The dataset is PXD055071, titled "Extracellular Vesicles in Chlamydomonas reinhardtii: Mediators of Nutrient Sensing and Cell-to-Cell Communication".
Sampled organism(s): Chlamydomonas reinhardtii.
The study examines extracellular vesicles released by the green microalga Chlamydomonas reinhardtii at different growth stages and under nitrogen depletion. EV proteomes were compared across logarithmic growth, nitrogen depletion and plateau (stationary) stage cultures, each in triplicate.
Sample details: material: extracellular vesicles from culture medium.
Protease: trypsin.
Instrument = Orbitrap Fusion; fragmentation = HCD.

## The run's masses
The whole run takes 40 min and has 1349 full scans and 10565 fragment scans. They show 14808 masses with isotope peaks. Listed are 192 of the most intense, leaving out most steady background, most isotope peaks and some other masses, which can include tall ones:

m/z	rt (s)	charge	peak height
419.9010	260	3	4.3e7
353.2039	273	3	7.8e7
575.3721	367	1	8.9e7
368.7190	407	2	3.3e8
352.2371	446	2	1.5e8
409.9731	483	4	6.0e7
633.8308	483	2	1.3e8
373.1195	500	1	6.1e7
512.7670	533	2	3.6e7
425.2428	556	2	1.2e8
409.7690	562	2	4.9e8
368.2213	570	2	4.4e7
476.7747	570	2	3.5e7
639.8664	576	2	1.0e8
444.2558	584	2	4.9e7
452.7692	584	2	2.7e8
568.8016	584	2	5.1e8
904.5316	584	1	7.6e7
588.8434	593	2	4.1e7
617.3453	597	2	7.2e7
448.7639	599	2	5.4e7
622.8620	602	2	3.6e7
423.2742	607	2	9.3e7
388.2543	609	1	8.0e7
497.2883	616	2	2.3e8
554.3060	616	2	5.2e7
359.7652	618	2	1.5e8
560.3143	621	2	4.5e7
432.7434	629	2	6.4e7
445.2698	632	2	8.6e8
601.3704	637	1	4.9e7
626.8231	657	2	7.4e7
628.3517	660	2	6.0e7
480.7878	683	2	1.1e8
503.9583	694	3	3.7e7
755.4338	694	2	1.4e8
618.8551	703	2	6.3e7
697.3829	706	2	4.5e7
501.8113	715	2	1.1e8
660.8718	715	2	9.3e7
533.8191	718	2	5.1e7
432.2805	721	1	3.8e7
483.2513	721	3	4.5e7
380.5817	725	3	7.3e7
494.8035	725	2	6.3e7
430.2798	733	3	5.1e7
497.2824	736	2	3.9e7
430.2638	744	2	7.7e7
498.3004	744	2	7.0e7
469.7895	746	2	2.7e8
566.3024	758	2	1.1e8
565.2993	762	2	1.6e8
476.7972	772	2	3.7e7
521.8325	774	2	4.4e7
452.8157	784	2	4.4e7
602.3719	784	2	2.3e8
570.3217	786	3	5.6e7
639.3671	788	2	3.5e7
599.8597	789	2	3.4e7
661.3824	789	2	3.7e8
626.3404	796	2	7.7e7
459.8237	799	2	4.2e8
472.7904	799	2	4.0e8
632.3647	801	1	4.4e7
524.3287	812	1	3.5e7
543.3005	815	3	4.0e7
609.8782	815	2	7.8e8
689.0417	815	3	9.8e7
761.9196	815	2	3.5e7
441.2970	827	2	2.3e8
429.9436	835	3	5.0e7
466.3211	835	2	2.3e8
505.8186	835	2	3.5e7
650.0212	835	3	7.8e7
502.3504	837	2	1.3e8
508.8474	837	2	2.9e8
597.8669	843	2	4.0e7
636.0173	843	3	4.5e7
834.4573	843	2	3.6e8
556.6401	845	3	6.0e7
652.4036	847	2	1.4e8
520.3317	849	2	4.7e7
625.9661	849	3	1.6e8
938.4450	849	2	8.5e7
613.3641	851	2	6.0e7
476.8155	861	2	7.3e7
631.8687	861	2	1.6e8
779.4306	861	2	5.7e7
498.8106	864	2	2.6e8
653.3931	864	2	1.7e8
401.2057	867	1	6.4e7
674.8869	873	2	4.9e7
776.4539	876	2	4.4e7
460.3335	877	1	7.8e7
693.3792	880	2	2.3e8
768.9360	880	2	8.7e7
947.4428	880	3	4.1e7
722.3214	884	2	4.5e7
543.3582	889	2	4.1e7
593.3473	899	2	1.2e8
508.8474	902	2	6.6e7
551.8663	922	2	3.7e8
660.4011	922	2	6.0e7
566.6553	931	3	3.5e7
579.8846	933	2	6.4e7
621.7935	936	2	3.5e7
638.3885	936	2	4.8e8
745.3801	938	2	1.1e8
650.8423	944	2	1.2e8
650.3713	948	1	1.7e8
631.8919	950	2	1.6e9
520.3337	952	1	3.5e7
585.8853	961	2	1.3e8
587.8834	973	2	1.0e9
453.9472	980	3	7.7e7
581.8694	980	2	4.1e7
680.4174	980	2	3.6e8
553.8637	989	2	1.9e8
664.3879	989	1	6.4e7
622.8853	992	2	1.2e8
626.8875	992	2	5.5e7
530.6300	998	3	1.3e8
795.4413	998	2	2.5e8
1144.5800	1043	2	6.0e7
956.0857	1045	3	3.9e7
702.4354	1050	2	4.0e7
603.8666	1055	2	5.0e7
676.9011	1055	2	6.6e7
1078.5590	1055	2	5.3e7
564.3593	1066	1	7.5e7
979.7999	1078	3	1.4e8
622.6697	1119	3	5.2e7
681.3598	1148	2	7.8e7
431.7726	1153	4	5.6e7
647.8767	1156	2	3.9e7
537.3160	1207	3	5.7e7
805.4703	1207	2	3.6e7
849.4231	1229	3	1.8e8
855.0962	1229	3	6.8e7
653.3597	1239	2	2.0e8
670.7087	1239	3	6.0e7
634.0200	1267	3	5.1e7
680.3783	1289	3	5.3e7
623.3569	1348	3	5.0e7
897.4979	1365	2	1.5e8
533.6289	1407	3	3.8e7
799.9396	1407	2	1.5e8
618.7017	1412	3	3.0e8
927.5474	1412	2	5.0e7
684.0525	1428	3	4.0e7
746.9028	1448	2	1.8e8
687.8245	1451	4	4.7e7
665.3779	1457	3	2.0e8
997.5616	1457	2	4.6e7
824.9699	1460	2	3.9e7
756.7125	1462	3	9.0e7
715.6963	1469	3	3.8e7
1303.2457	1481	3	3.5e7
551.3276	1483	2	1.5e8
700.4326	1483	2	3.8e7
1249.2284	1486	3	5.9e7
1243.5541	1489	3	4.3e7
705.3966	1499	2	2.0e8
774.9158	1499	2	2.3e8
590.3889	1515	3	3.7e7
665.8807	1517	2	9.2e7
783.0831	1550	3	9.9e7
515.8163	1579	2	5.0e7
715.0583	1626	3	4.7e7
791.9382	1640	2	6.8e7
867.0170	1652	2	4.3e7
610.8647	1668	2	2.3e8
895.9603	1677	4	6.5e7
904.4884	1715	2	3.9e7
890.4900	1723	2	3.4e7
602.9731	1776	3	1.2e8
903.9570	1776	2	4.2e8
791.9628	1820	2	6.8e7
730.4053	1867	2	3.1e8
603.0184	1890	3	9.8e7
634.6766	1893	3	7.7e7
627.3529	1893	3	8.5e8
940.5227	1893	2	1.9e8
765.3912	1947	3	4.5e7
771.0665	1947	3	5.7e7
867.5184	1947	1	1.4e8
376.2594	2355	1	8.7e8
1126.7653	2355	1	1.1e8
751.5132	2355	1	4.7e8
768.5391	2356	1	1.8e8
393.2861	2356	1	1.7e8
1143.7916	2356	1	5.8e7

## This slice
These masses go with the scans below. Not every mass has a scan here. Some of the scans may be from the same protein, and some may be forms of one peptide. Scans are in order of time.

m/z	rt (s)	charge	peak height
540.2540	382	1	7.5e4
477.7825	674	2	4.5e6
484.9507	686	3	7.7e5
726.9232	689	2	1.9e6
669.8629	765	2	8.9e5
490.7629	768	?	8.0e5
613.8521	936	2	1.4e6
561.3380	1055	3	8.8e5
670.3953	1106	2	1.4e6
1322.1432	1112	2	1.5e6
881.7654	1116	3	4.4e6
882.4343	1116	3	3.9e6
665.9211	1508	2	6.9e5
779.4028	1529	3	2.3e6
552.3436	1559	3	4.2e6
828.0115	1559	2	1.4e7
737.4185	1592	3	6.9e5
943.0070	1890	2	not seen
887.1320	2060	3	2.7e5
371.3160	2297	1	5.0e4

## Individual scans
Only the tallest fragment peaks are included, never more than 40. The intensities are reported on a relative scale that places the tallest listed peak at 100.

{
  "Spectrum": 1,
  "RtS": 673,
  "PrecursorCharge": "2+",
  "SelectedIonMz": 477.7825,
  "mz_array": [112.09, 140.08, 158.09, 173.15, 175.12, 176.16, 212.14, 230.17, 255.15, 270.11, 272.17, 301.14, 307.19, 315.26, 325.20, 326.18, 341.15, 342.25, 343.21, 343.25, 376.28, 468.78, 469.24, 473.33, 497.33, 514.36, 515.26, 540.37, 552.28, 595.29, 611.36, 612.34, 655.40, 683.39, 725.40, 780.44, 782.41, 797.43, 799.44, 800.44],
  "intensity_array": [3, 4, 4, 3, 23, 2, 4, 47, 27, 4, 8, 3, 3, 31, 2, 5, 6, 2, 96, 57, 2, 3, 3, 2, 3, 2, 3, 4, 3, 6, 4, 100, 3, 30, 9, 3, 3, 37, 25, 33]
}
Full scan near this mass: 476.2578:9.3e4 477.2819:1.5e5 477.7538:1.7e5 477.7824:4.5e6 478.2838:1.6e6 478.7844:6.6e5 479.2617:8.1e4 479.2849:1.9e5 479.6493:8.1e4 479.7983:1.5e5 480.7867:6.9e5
What each peak is: 112.09 imm. R-NH3, 158.09 y1-NH3, 175.12 y1, 230.17 tag ion, 255.15 y2-NH3, 270.11 PGD internal, 272.17 y2, 315.26 a1, 325.20 y3-H2O, 326.18 y3-NH3, 341.15 PGDA internal, 343.21 y3, 343.25 b1, 468.78 prec-H2O++, 497.33 b3, 515.26 y5, 595.29 y6-NH3, 655.40 a5, 683.39 b5, 780.44 b6
Top candidate: (+229.16)-LPGDAPR
ID confidence: 95%
Protein: Uncharacterized protein (CHLRE_11g467540v5, A8JF41)

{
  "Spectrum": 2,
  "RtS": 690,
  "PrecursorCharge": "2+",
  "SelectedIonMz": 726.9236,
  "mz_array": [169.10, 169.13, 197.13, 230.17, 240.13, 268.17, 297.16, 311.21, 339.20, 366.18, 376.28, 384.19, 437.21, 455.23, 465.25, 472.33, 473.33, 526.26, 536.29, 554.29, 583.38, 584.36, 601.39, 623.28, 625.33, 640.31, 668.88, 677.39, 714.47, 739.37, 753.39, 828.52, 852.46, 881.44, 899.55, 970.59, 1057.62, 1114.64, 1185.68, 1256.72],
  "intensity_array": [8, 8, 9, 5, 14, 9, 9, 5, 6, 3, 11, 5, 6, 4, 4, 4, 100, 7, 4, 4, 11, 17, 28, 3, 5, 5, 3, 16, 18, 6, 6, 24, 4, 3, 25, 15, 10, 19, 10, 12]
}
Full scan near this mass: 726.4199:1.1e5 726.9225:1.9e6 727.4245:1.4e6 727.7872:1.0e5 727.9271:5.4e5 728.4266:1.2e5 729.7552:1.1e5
What each peak is: 169.10 PA internal, 169.13 a2, 197.13 b2, 230.17 tag ion, 240.13 PAA internal, 268.17 b3, 297.16 PAAG internal, 311.21 a4, 339.20 b4, 376.28 y1, 384.19 PAAGS internal, 455.23 PAAGSA internal, 465.25 b6-H2O, 473.33 y2, 536.29 b7-H2O, 554.29 b7, 583.38 y3-H2O, 584.36 y3-NH3, 601.39 y3, 625.33 b8, 668.88 y12-NH3++, 677.39 y12++, 714.47 y4, 739.37 b9, 828.52 y5, 852.46 b10, 899.55 y6, 970.59 y7, 1057.62 y8, 1114.64 y9, 1185.68 y10, 1256.72 y11
Top candidate: VPAAGSAANIQPK(+229.16)
ID confidence: 99%
Protein: Flagellar associated protein (CHLRE_02g077800v5, A0A2K3E0C1)

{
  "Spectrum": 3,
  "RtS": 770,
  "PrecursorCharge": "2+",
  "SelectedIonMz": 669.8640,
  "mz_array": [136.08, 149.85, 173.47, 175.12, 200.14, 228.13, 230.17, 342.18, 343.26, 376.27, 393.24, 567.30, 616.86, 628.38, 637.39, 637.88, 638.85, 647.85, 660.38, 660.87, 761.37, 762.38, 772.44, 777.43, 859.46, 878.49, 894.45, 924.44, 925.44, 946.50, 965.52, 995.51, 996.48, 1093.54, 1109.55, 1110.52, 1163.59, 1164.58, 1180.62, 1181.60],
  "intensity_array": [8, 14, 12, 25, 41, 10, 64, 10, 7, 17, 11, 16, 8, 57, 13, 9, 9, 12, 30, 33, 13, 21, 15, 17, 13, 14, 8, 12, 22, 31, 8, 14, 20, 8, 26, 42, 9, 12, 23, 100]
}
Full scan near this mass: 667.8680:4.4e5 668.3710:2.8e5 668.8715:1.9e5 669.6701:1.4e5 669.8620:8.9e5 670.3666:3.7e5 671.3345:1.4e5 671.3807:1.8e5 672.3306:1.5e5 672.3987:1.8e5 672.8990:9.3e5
What each peak is: 136.08 imm. Y, 175.12 y1, 230.17 tag ion, 393.24 b1, 567.30 b3, 660.87 prec-H2O++, 772.44 y7, 777.43 b5, 859.46 y8, 878.49 b6, 946.50 y9, 965.52 b7
Top candidate: (+229.16)-YSSPLTSQAR
ID confidence: 99%
Protein: Acyl-coenzyme A oxidase (CHLRE_05g232002v5, A0A2K3DRX6)

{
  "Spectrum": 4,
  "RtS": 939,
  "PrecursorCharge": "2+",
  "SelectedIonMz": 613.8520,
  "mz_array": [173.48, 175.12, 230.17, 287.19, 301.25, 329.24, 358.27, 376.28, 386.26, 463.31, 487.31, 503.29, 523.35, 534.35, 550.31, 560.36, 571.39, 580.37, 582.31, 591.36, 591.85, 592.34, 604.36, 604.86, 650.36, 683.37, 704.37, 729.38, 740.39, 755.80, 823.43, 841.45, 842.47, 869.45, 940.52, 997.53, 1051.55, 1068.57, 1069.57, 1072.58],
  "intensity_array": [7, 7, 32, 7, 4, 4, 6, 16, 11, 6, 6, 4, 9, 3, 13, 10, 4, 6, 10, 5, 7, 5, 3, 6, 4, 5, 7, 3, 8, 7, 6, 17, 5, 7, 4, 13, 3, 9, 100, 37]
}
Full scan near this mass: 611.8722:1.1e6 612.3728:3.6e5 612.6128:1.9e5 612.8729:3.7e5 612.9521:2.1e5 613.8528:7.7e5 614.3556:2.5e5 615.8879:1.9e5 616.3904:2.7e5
What each peak is: 230.17 tag ion, 287.19 b1, 358.27 a2, 376.28 y1, 386.26 b2, 487.31 b3, 523.35 y2, 604.86 prec-H2O++, 683.37 y3, 704.37 b5, 740.39 y4, 823.43 y5-H2O, 841.45 y5, 940.52 y6
Top candidate: (+229.16)-GVTGC(+57.02)FK(+229.16)
ID confidence: 99%
Protein: Small ribosomal subunit protein uS17 N-terminal domain-containing protein (CHLRE_12g514500v5, A8JHC3)

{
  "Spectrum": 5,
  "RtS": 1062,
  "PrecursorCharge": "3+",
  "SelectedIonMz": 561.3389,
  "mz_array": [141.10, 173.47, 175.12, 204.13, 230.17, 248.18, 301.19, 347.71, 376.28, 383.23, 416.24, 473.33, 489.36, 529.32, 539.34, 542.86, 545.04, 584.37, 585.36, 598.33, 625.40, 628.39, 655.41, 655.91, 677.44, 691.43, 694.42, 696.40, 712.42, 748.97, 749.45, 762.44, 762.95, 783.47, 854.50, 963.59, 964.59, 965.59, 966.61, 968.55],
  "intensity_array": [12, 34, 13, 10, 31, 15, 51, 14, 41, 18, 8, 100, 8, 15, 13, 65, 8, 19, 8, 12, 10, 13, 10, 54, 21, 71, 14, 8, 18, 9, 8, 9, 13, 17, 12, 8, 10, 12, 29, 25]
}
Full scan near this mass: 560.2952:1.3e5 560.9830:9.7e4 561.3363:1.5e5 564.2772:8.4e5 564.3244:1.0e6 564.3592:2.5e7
Against scan 2, this peptide measures about 229.16 Da heavier. Recurring here: that scan's y1 and y2. Shifted by that mass: scan 2's b7 to 783.47, b8 to 854.50, b9 to 968.55.
What each peak is: 230.17 tag ion, 376.28 y1, 473.33 y2, 529.32 y8++, 584.37 y3-NH3, 625.40 b5, 694.42 b6-H2O, 712.42 b6, 783.47 b7, 854.50 b8, 968.55 b9
Top candidate: (+229.16)-VPAAGSAANIQPK(+229.16)
ID confidence: 99%
Protein: Flagellar associated protein (CHLRE_02g077800v5, A0A2K3E0C1)

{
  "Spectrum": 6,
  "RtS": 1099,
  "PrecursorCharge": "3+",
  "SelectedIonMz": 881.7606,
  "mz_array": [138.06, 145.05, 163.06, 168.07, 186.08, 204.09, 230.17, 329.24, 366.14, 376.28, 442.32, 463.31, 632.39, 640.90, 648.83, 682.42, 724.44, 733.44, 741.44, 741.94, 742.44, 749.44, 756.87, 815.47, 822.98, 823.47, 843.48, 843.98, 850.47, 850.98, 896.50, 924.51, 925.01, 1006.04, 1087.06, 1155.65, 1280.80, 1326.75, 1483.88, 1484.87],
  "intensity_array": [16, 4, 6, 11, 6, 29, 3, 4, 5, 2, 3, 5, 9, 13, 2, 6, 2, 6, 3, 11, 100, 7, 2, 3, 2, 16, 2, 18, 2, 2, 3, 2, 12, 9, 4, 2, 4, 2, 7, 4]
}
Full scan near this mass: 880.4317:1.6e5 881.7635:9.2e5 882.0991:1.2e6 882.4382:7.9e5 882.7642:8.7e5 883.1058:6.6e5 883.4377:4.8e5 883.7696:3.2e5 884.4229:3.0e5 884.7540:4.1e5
What each peak is: 138.06 ox HexNAc fragment, 168.07 ox HexNAc-2H2O, 186.08 ox HexNAc-H2O, 204.09 ox HexNAc, 230.17 tag ion, 329.24 b1, 366.14 ox HexHexNAc, 376.28 y1, 442.32 b2, 463.31 y2, 640.90 Y0++, 742.44 Y1++, 815.47 Y1+Fuc++, 843.98 Y2++, 925.01 Y3++, 1006.04 Y4++, 1087.06 Y5++, 1280.80 Y0, 1483.88 Y1
Top candidate: (+229.16)-VLYN(+1362.48)VSK(+229.16)
ID confidence: 90%
Protein: Flagellar associated protein (CHLRE_02g077800v5, A0A2K3E0C1)

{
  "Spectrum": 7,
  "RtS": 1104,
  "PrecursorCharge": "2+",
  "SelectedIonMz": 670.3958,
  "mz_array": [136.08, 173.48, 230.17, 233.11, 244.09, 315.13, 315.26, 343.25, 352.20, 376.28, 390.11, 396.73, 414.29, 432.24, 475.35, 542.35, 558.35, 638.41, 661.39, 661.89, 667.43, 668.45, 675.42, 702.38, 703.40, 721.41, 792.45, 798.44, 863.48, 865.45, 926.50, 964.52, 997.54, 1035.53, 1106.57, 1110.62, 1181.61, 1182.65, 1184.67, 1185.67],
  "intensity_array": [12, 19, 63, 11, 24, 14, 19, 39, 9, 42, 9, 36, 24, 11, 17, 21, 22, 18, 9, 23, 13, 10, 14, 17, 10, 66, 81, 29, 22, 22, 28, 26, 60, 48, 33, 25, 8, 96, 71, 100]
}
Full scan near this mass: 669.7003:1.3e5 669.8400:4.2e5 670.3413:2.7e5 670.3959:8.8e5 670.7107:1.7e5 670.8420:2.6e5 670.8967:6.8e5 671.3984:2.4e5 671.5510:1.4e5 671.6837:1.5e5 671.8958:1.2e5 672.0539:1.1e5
What each peak is: 136.08 imm. Y, 230.17 tag ion, 315.26 a1, 343.25 b1, 376.28 y1, 414.29 b2, 475.35 y2, 542.35 b3, 638.41 y3, 661.39 prec-H2O++, 661.89 prec-NH3++, 702.38 b4, 798.44 y4, 865.45 b5, 926.50 y5, 964.52 b6, 997.54 y6
Top candidate: (+229.16)-LAQC(+57.02)YVK(+229.16)
ID confidence: 99%
Protein: Uncharacterized protein (CHLRE_02g099150v5, A8I1Y7)

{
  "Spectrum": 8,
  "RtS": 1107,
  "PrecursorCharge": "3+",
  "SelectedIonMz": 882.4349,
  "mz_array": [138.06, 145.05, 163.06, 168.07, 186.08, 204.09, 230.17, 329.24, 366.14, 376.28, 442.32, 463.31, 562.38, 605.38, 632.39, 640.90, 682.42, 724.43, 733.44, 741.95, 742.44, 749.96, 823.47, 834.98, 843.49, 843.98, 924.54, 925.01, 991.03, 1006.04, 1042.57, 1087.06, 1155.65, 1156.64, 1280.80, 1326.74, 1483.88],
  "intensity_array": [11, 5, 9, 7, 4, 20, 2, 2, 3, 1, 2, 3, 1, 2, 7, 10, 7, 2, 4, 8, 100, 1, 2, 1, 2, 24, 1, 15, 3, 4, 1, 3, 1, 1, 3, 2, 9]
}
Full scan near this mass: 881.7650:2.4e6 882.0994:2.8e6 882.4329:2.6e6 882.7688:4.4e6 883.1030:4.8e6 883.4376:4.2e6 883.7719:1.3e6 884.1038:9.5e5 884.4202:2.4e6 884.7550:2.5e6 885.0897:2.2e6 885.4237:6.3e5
What each peak is: 138.06 ox HexNAc fragment, 168.07 ox HexNAc-2H2O, 186.08 ox HexNAc-H2O, 204.09 ox HexNAc, 230.17 tag ion, 329.24 b1, 366.14 ox HexHexNAc, 376.28 y1, 442.32 b2, 463.31 y2, 562.38 y3, 605.38 b3, 640.90 Y0++, 742.44 Y1++, 843.98 Y2++, 925.01 Y3++, 1006.04 Y4++, 1087.06 Y5++, 1280.80 Y0, 1483.88 Y1
Top candidate: (+229.16)-VLYNVSK(+229.16) with an N-glycan of about 1362 Da, composition not settled, taking the precursor as the M+2 isotope peak
ID confidence: 90%
Protein: Flagellar associated protein (CHLRE_02g077800v5, A0A2K3E0C1)

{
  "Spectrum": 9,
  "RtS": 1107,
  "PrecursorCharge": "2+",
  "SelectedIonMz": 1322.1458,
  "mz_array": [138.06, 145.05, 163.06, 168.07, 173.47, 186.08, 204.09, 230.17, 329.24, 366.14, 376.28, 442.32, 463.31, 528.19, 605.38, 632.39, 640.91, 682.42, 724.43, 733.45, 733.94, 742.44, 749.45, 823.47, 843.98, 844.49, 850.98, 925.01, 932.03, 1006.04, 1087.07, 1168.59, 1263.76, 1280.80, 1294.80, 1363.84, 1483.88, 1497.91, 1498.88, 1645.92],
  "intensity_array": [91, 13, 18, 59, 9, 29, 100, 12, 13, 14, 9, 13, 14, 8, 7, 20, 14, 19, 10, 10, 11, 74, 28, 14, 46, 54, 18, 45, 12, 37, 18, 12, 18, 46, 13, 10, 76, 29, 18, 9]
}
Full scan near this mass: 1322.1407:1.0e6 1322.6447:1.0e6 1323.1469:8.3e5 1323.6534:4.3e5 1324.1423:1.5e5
What each peak is: 138.06 ox HexNAc fragment, 168.07 ox HexNAc-2H2O, 186.08 ox HexNAc-H2O, 204.09 ox HexNAc, 230.17 tag ion, 329.24 b1, 366.14 ox HexHexNAc, 376.28 y1, 442.32 b2, 463.31 y2, 528.19 ox Hex2HexNAc, 605.38 b3, 640.91 Y0++, 742.44 Y1++, 843.98 Y2++, 844.49 Y2++ M+1, 925.01 Y3++, 1006.04 Y4++, 1087.07 Y5++, 1280.80 Y0, 1483.88 Y1
Top candidate: (+229.16)-VLYNVSK(+229.16), glycosylated (about 1362 Da of glycan, composition uncertain)
ID confidence: 90%
Protein: Flagellar associated protein (CHLRE_02g077800v5, A0A2K3E0C1)

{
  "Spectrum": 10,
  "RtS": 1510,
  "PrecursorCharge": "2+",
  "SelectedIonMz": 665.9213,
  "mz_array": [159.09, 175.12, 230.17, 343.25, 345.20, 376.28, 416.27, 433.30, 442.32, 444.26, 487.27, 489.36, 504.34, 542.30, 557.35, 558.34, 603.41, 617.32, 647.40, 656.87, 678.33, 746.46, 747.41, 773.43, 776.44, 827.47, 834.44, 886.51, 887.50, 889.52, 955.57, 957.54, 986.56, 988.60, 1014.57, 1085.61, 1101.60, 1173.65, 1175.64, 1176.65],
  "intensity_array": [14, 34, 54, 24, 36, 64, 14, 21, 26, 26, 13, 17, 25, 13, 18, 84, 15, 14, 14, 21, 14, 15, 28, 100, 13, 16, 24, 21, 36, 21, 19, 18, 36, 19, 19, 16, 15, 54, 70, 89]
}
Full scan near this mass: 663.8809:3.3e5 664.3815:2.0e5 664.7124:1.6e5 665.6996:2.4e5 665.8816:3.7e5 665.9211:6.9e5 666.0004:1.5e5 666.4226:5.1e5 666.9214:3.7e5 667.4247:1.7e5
What each peak is: 230.17 tag ion, 343.25 b1, 376.28 y1, 442.32 b2, 647.40 y4, 776.44 y5, 889.52 y6, 955.57 b7, 988.60 y7
Top candidate: (+229.16)-LVLEGVDK(+229.16)
ID confidence: 99%
Protein: Uncharacterized protein (CHLRE_11g477850v5, A0A2K3D8G2)

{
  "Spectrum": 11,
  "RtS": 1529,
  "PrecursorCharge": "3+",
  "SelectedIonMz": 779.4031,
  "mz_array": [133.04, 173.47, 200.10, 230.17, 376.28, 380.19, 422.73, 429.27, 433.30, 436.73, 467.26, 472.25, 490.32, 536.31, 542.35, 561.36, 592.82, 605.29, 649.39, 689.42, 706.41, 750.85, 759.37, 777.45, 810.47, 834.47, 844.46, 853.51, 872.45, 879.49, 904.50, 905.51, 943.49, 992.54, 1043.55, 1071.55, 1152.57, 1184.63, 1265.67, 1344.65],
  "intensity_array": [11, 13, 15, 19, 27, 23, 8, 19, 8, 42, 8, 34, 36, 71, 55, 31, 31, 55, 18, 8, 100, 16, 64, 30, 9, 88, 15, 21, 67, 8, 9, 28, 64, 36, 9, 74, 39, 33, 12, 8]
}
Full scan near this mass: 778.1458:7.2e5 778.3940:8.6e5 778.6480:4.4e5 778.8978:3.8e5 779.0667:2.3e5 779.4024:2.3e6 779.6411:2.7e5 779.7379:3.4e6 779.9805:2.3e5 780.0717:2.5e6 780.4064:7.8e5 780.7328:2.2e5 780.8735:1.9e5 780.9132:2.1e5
What each peak is: 133.04 imm. C(cam), 200.10 AQ internal, 230.17 tag ion, 376.28 y1, 467.26 PGLAQ internal, 536.31 y2, 605.29 b3, 649.39 y3, 706.41 y4, 759.37 b5, 777.45 y5, 834.47 y6, 844.46 a6, 872.45 b6, 905.51 y7, 943.49 b7, 992.54 y8, 1043.55 a8, 1071.55 b8, 1152.57 y9, 1184.63 b9, 1344.65 b10
Top candidate: (+229.16)-SQC(+57.02)PGLAQLC(+57.02)SAGAGLC(+57.02)K(+229.16)
ID confidence: 99%
Protein: Pherophorin domain-containing protein (CHLRE_11g481600v5, A8J788)

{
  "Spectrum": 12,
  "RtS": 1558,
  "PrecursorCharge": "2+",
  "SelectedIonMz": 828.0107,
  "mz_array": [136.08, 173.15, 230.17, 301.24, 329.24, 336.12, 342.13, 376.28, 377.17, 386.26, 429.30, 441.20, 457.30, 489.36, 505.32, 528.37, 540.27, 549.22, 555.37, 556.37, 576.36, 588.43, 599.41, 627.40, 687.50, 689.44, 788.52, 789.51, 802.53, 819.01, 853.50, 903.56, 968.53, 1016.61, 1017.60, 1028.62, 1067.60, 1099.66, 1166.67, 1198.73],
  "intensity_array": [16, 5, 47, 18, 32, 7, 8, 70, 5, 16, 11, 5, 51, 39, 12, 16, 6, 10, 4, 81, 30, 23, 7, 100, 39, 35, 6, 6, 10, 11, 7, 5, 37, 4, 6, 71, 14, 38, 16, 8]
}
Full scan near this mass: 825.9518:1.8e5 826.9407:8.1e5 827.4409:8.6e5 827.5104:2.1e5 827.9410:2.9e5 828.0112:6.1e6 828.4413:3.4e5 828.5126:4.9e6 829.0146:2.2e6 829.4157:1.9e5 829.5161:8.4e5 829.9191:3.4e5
What each peak is: 230.17 tag ion, 301.24 a1, 329.24 b1, 342.13 PED internal, 376.28 y1, 386.26 b2, 429.30 a3, 441.20 PEDV internal, 457.30 b3, 489.36 y2, 528.37 a4, 540.27 PEDVV internal, 556.37 b4, 588.43 y3, 599.41 a5, 627.40 b5, 687.50 y4, 802.53 y5, 819.01 prec-H2O++, 853.50 b7, 968.53 b8, 1028.62 y7, 1067.60 b9, 1099.66 y8, 1166.67 b10, 1198.73 y9
Top candidate: (+229.16)-VGAVAPEDVVIK(+229.16)
ID confidence: 99%
Protein: 60S acidic ribosomal protein P0 (CHLRE_12g520500v5, A8J5Z0)

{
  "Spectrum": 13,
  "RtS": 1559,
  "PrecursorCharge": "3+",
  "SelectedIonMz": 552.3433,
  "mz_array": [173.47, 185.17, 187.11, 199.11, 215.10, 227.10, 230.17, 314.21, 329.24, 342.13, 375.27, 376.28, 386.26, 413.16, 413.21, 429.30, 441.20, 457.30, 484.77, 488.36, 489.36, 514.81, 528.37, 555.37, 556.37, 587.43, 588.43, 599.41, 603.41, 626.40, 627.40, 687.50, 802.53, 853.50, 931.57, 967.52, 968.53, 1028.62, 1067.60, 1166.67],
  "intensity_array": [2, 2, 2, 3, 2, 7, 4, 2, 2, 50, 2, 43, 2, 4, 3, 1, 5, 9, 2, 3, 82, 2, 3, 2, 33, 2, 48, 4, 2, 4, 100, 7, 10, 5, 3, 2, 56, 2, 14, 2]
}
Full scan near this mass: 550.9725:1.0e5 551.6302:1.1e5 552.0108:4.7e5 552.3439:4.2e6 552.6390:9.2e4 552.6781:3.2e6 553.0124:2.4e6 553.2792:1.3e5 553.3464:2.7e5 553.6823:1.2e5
The same neutral mass as scan 12, at another charge and at about the same time. Recurring here: scan 12's b9, b10, y1, y2, y3, y4, y5 and y7.
What each peak is: 187.11 DV-CO internal, 199.11 PE-CO internal, 215.10 DV internal, 227.10 PE internal, 230.17 tag ion, 329.24 b1, 342.13 PED internal, 376.28 y1, 386.26 b2, 413.16 APED internal, 429.30 a3, 441.20 PEDV internal, 457.30 b3, 489.36 y2, 514.81 y7++, 528.37 a4, 556.37 b4, 588.43 y3, 599.41 a5, 627.40 b5, 687.50 y4, 802.53 y5, 853.50 b7, 931.57 y6, 968.53 b8, 1028.62 y7, 1067.60 b9, 1166.67 b10
Top candidate: (+229.16)-VGAVAPEDVVIK(+229.16)
ID confidence: 99%
Protein: 60S acidic ribosomal protein P0 (CHLRE_12g520500v5, A8J5Z0)

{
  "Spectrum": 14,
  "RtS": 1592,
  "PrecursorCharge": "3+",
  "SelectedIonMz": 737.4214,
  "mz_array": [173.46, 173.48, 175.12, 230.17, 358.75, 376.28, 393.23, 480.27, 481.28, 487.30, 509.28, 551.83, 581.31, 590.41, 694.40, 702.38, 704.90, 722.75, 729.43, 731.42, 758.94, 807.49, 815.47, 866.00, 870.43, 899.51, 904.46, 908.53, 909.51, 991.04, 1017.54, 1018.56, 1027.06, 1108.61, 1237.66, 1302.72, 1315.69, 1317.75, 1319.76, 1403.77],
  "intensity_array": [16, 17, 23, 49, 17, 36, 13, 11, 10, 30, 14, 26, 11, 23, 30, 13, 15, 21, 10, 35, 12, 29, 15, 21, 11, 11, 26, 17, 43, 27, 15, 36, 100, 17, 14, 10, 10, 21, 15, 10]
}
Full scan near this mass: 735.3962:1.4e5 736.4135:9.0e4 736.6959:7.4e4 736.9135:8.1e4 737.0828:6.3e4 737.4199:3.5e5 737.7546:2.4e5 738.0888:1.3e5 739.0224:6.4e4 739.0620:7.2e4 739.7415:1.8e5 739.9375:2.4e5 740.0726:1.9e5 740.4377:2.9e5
What each peak is: 175.12 y1, 230.17 tag ion, 358.75 y4++, 393.23 b1, 480.27 b2, 487.30 y6++, 551.83 y7++, 581.31 b3, 694.40 b4, 702.38 y10++, 731.42 prec-H2O+++, 758.94 y11++, 807.49 b5, 815.47 y12++, 866.00 y13++, 908.53 b6, 909.51 y14++, 1108.61 b8, 1237.66 b9, 1302.72 y9, 1403.77 y10
Top candidate: (+229.16)-YSTLLTAEEQEALK(+229.16)R
ID confidence: 99%
Protein: Myosin motor domain-containing protein (CHLRE_09g416250v5, A0A2K3DG07)

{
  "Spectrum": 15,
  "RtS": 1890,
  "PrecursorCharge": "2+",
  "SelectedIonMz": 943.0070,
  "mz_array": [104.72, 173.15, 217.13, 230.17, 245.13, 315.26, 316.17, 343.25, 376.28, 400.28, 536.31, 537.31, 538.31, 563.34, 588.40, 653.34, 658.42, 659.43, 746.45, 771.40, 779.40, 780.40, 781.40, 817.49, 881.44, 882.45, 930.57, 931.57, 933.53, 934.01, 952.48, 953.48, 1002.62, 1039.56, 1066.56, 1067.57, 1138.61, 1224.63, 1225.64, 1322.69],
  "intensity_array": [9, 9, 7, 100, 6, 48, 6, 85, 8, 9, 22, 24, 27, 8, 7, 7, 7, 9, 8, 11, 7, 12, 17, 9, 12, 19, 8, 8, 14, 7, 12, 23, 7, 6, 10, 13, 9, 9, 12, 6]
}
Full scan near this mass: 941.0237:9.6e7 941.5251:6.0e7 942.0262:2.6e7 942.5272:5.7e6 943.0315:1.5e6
What each peak is: 230.17 tag ion, 400.28 b2, 563.34 b3, 653.34 y12-NH3++, 934.01 prec-H2O++, 1039.56 y9, 1225.64 y11, 1322.69 y12
Top candidate: (+229.16)-AVYPADVSIYTPFGR
ID confidence: 90%
Protein: Flagellar associated protein (CHLRE_02g077800v5, A0A2K3E0C1)

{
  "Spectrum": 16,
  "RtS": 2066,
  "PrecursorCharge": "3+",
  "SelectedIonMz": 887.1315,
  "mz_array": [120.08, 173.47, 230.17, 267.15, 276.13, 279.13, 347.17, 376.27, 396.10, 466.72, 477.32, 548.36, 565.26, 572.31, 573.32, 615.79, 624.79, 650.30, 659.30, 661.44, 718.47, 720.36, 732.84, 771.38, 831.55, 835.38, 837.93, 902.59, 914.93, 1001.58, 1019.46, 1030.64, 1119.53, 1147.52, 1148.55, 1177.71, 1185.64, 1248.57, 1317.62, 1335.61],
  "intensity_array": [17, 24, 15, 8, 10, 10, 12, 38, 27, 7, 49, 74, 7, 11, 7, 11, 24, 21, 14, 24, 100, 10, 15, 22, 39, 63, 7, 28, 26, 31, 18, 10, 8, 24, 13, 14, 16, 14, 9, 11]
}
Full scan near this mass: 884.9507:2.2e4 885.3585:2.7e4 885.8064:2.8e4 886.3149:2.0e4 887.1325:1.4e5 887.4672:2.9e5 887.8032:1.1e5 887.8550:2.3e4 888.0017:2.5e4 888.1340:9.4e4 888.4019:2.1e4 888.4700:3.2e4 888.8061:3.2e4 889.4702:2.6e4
What each peak is: 120.08 imm. F, 230.17 tag ion, 276.13 FQ internal, 347.17 FQA internal, 376.27 y1, 477.32 y2, 548.36 y3, 573.32 b5, 661.44 y4, 718.47 y5, 720.36 b6, 771.38 b7-CH4SO, 831.55 y6, 835.38 b7, 902.59 y7, 1019.46 b9, 1030.64 y8, 1119.53 a10, 1147.52 b10, 1177.71 y9, 1248.57 b11, 1335.61 b12
Top candidate: (+229.16)-AGGTGM(+15.99)DPSQTSFFQALGIATK(+229.16)
ID confidence: 99%
Protein: 60S acidic ribosomal protein P0 (CHLRE_12g520500v5, A8J5Z0)

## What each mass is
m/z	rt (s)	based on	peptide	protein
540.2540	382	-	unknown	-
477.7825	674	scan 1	(+229.16)-LPGDAPR	Uncharacterized protein (A8JF41)
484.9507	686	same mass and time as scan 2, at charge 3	VPAAGSAANIQPK(+229.16)	Flagellar associated protein (A0A2K3E0C1)
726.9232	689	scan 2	VPAAGSAANIQPK(+229.16)	Flagellar associated protein (A0A2K3E0C1)
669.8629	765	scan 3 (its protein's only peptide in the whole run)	(+229.16)-YSSPLTSQAR	Acyl-coenzyme A oxidase (A0A2K3DRX6) (rests on one peptide)
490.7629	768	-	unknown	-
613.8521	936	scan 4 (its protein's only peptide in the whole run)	(+229.16)-GVTGC(+57.02)FK(+229.16)	Small ribosomal subunit protein uS17 N-terminal domain-containing protein (A8JHC3) (rests on one peptide)
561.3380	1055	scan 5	(+229.16)-VPAAGSAANIQPK(+229.16)	Flagellar associated protein (A0A2K3E0C1)
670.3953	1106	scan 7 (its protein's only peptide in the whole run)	(+229.16)-LAQC(+57.02)YVK(+229.16)	Uncharacterized protein (A8I1Y7) (rests on one peptide)
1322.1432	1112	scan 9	(+229.16)-VLYNVSK(+229.16), glycosylated (about 1362 Da of glycan, composition uncertain)	Flagellar associated protein (A0A2K3E0C1)
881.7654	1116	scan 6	(+229.16)-VLYN(+1362.48)VSK(+229.16)	Flagellar associated protein (A0A2K3E0C1)
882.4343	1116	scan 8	(+229.16)-VLYNVSK(+229.16) carrying about 1362 Da of N-glycan of unsettled composition, taking the precursor as the M+2 isotope peak	Flagellar associated protein (A0A2K3E0C1)
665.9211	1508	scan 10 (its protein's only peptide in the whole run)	(+229.16)-LVLEGVDK(+229.16)	Uncharacterized protein (A0A2K3D8G2) (rests on one peptide)
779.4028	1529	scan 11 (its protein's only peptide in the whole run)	(+229.16)-SQC(+57.02)PGLAQLC(+57.02)SAGAGLC(+57.02)K(+229.16)	Pherophorin domain-containing protein (A8J788) (rests on one peptide)
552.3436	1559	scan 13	(+229.16)-VGAVAPEDVVIK(+229.16)	60S acidic ribosomal protein P0 (A8J5Z0)
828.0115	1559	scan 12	(+229.16)-VGAVAPEDVVIK(+229.16)	60S acidic ribosomal protein P0 (A8J5Z0)
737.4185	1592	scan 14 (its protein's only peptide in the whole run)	(+229.16)-YSTLLTAEEQEALK(+229.16)R	Myosin motor domain-containing protein (A0A2K3DG07) (rests on one peptide)
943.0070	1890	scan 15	(+229.16)-AVYPADVSIYTPFGR	Flagellar associated protein (A0A2K3E0C1)
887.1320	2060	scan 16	(+229.16)-AGGTGM(+15.99)DPSQTSFFQALGIATK(+229.16)	60S acidic ribosomal protein P0 (A8J5Z0)
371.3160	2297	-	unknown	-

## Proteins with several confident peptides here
- Scans 2, 5, 6, 8, 9 and 15: 3 peptides of Flagellar associated protein (CHLRE_02g077800v5, A0A2K3E0C1). These scans cover residues 717-723, 747-759 and 796-810 of its 813 residues.
- Scans 12, 13 and 16: 2 peptides of 60S acidic ribosomal protein P0 (CHLRE_12g520500v5, A8J5Z0). These scans cover residues 121-154 of its 320 residues.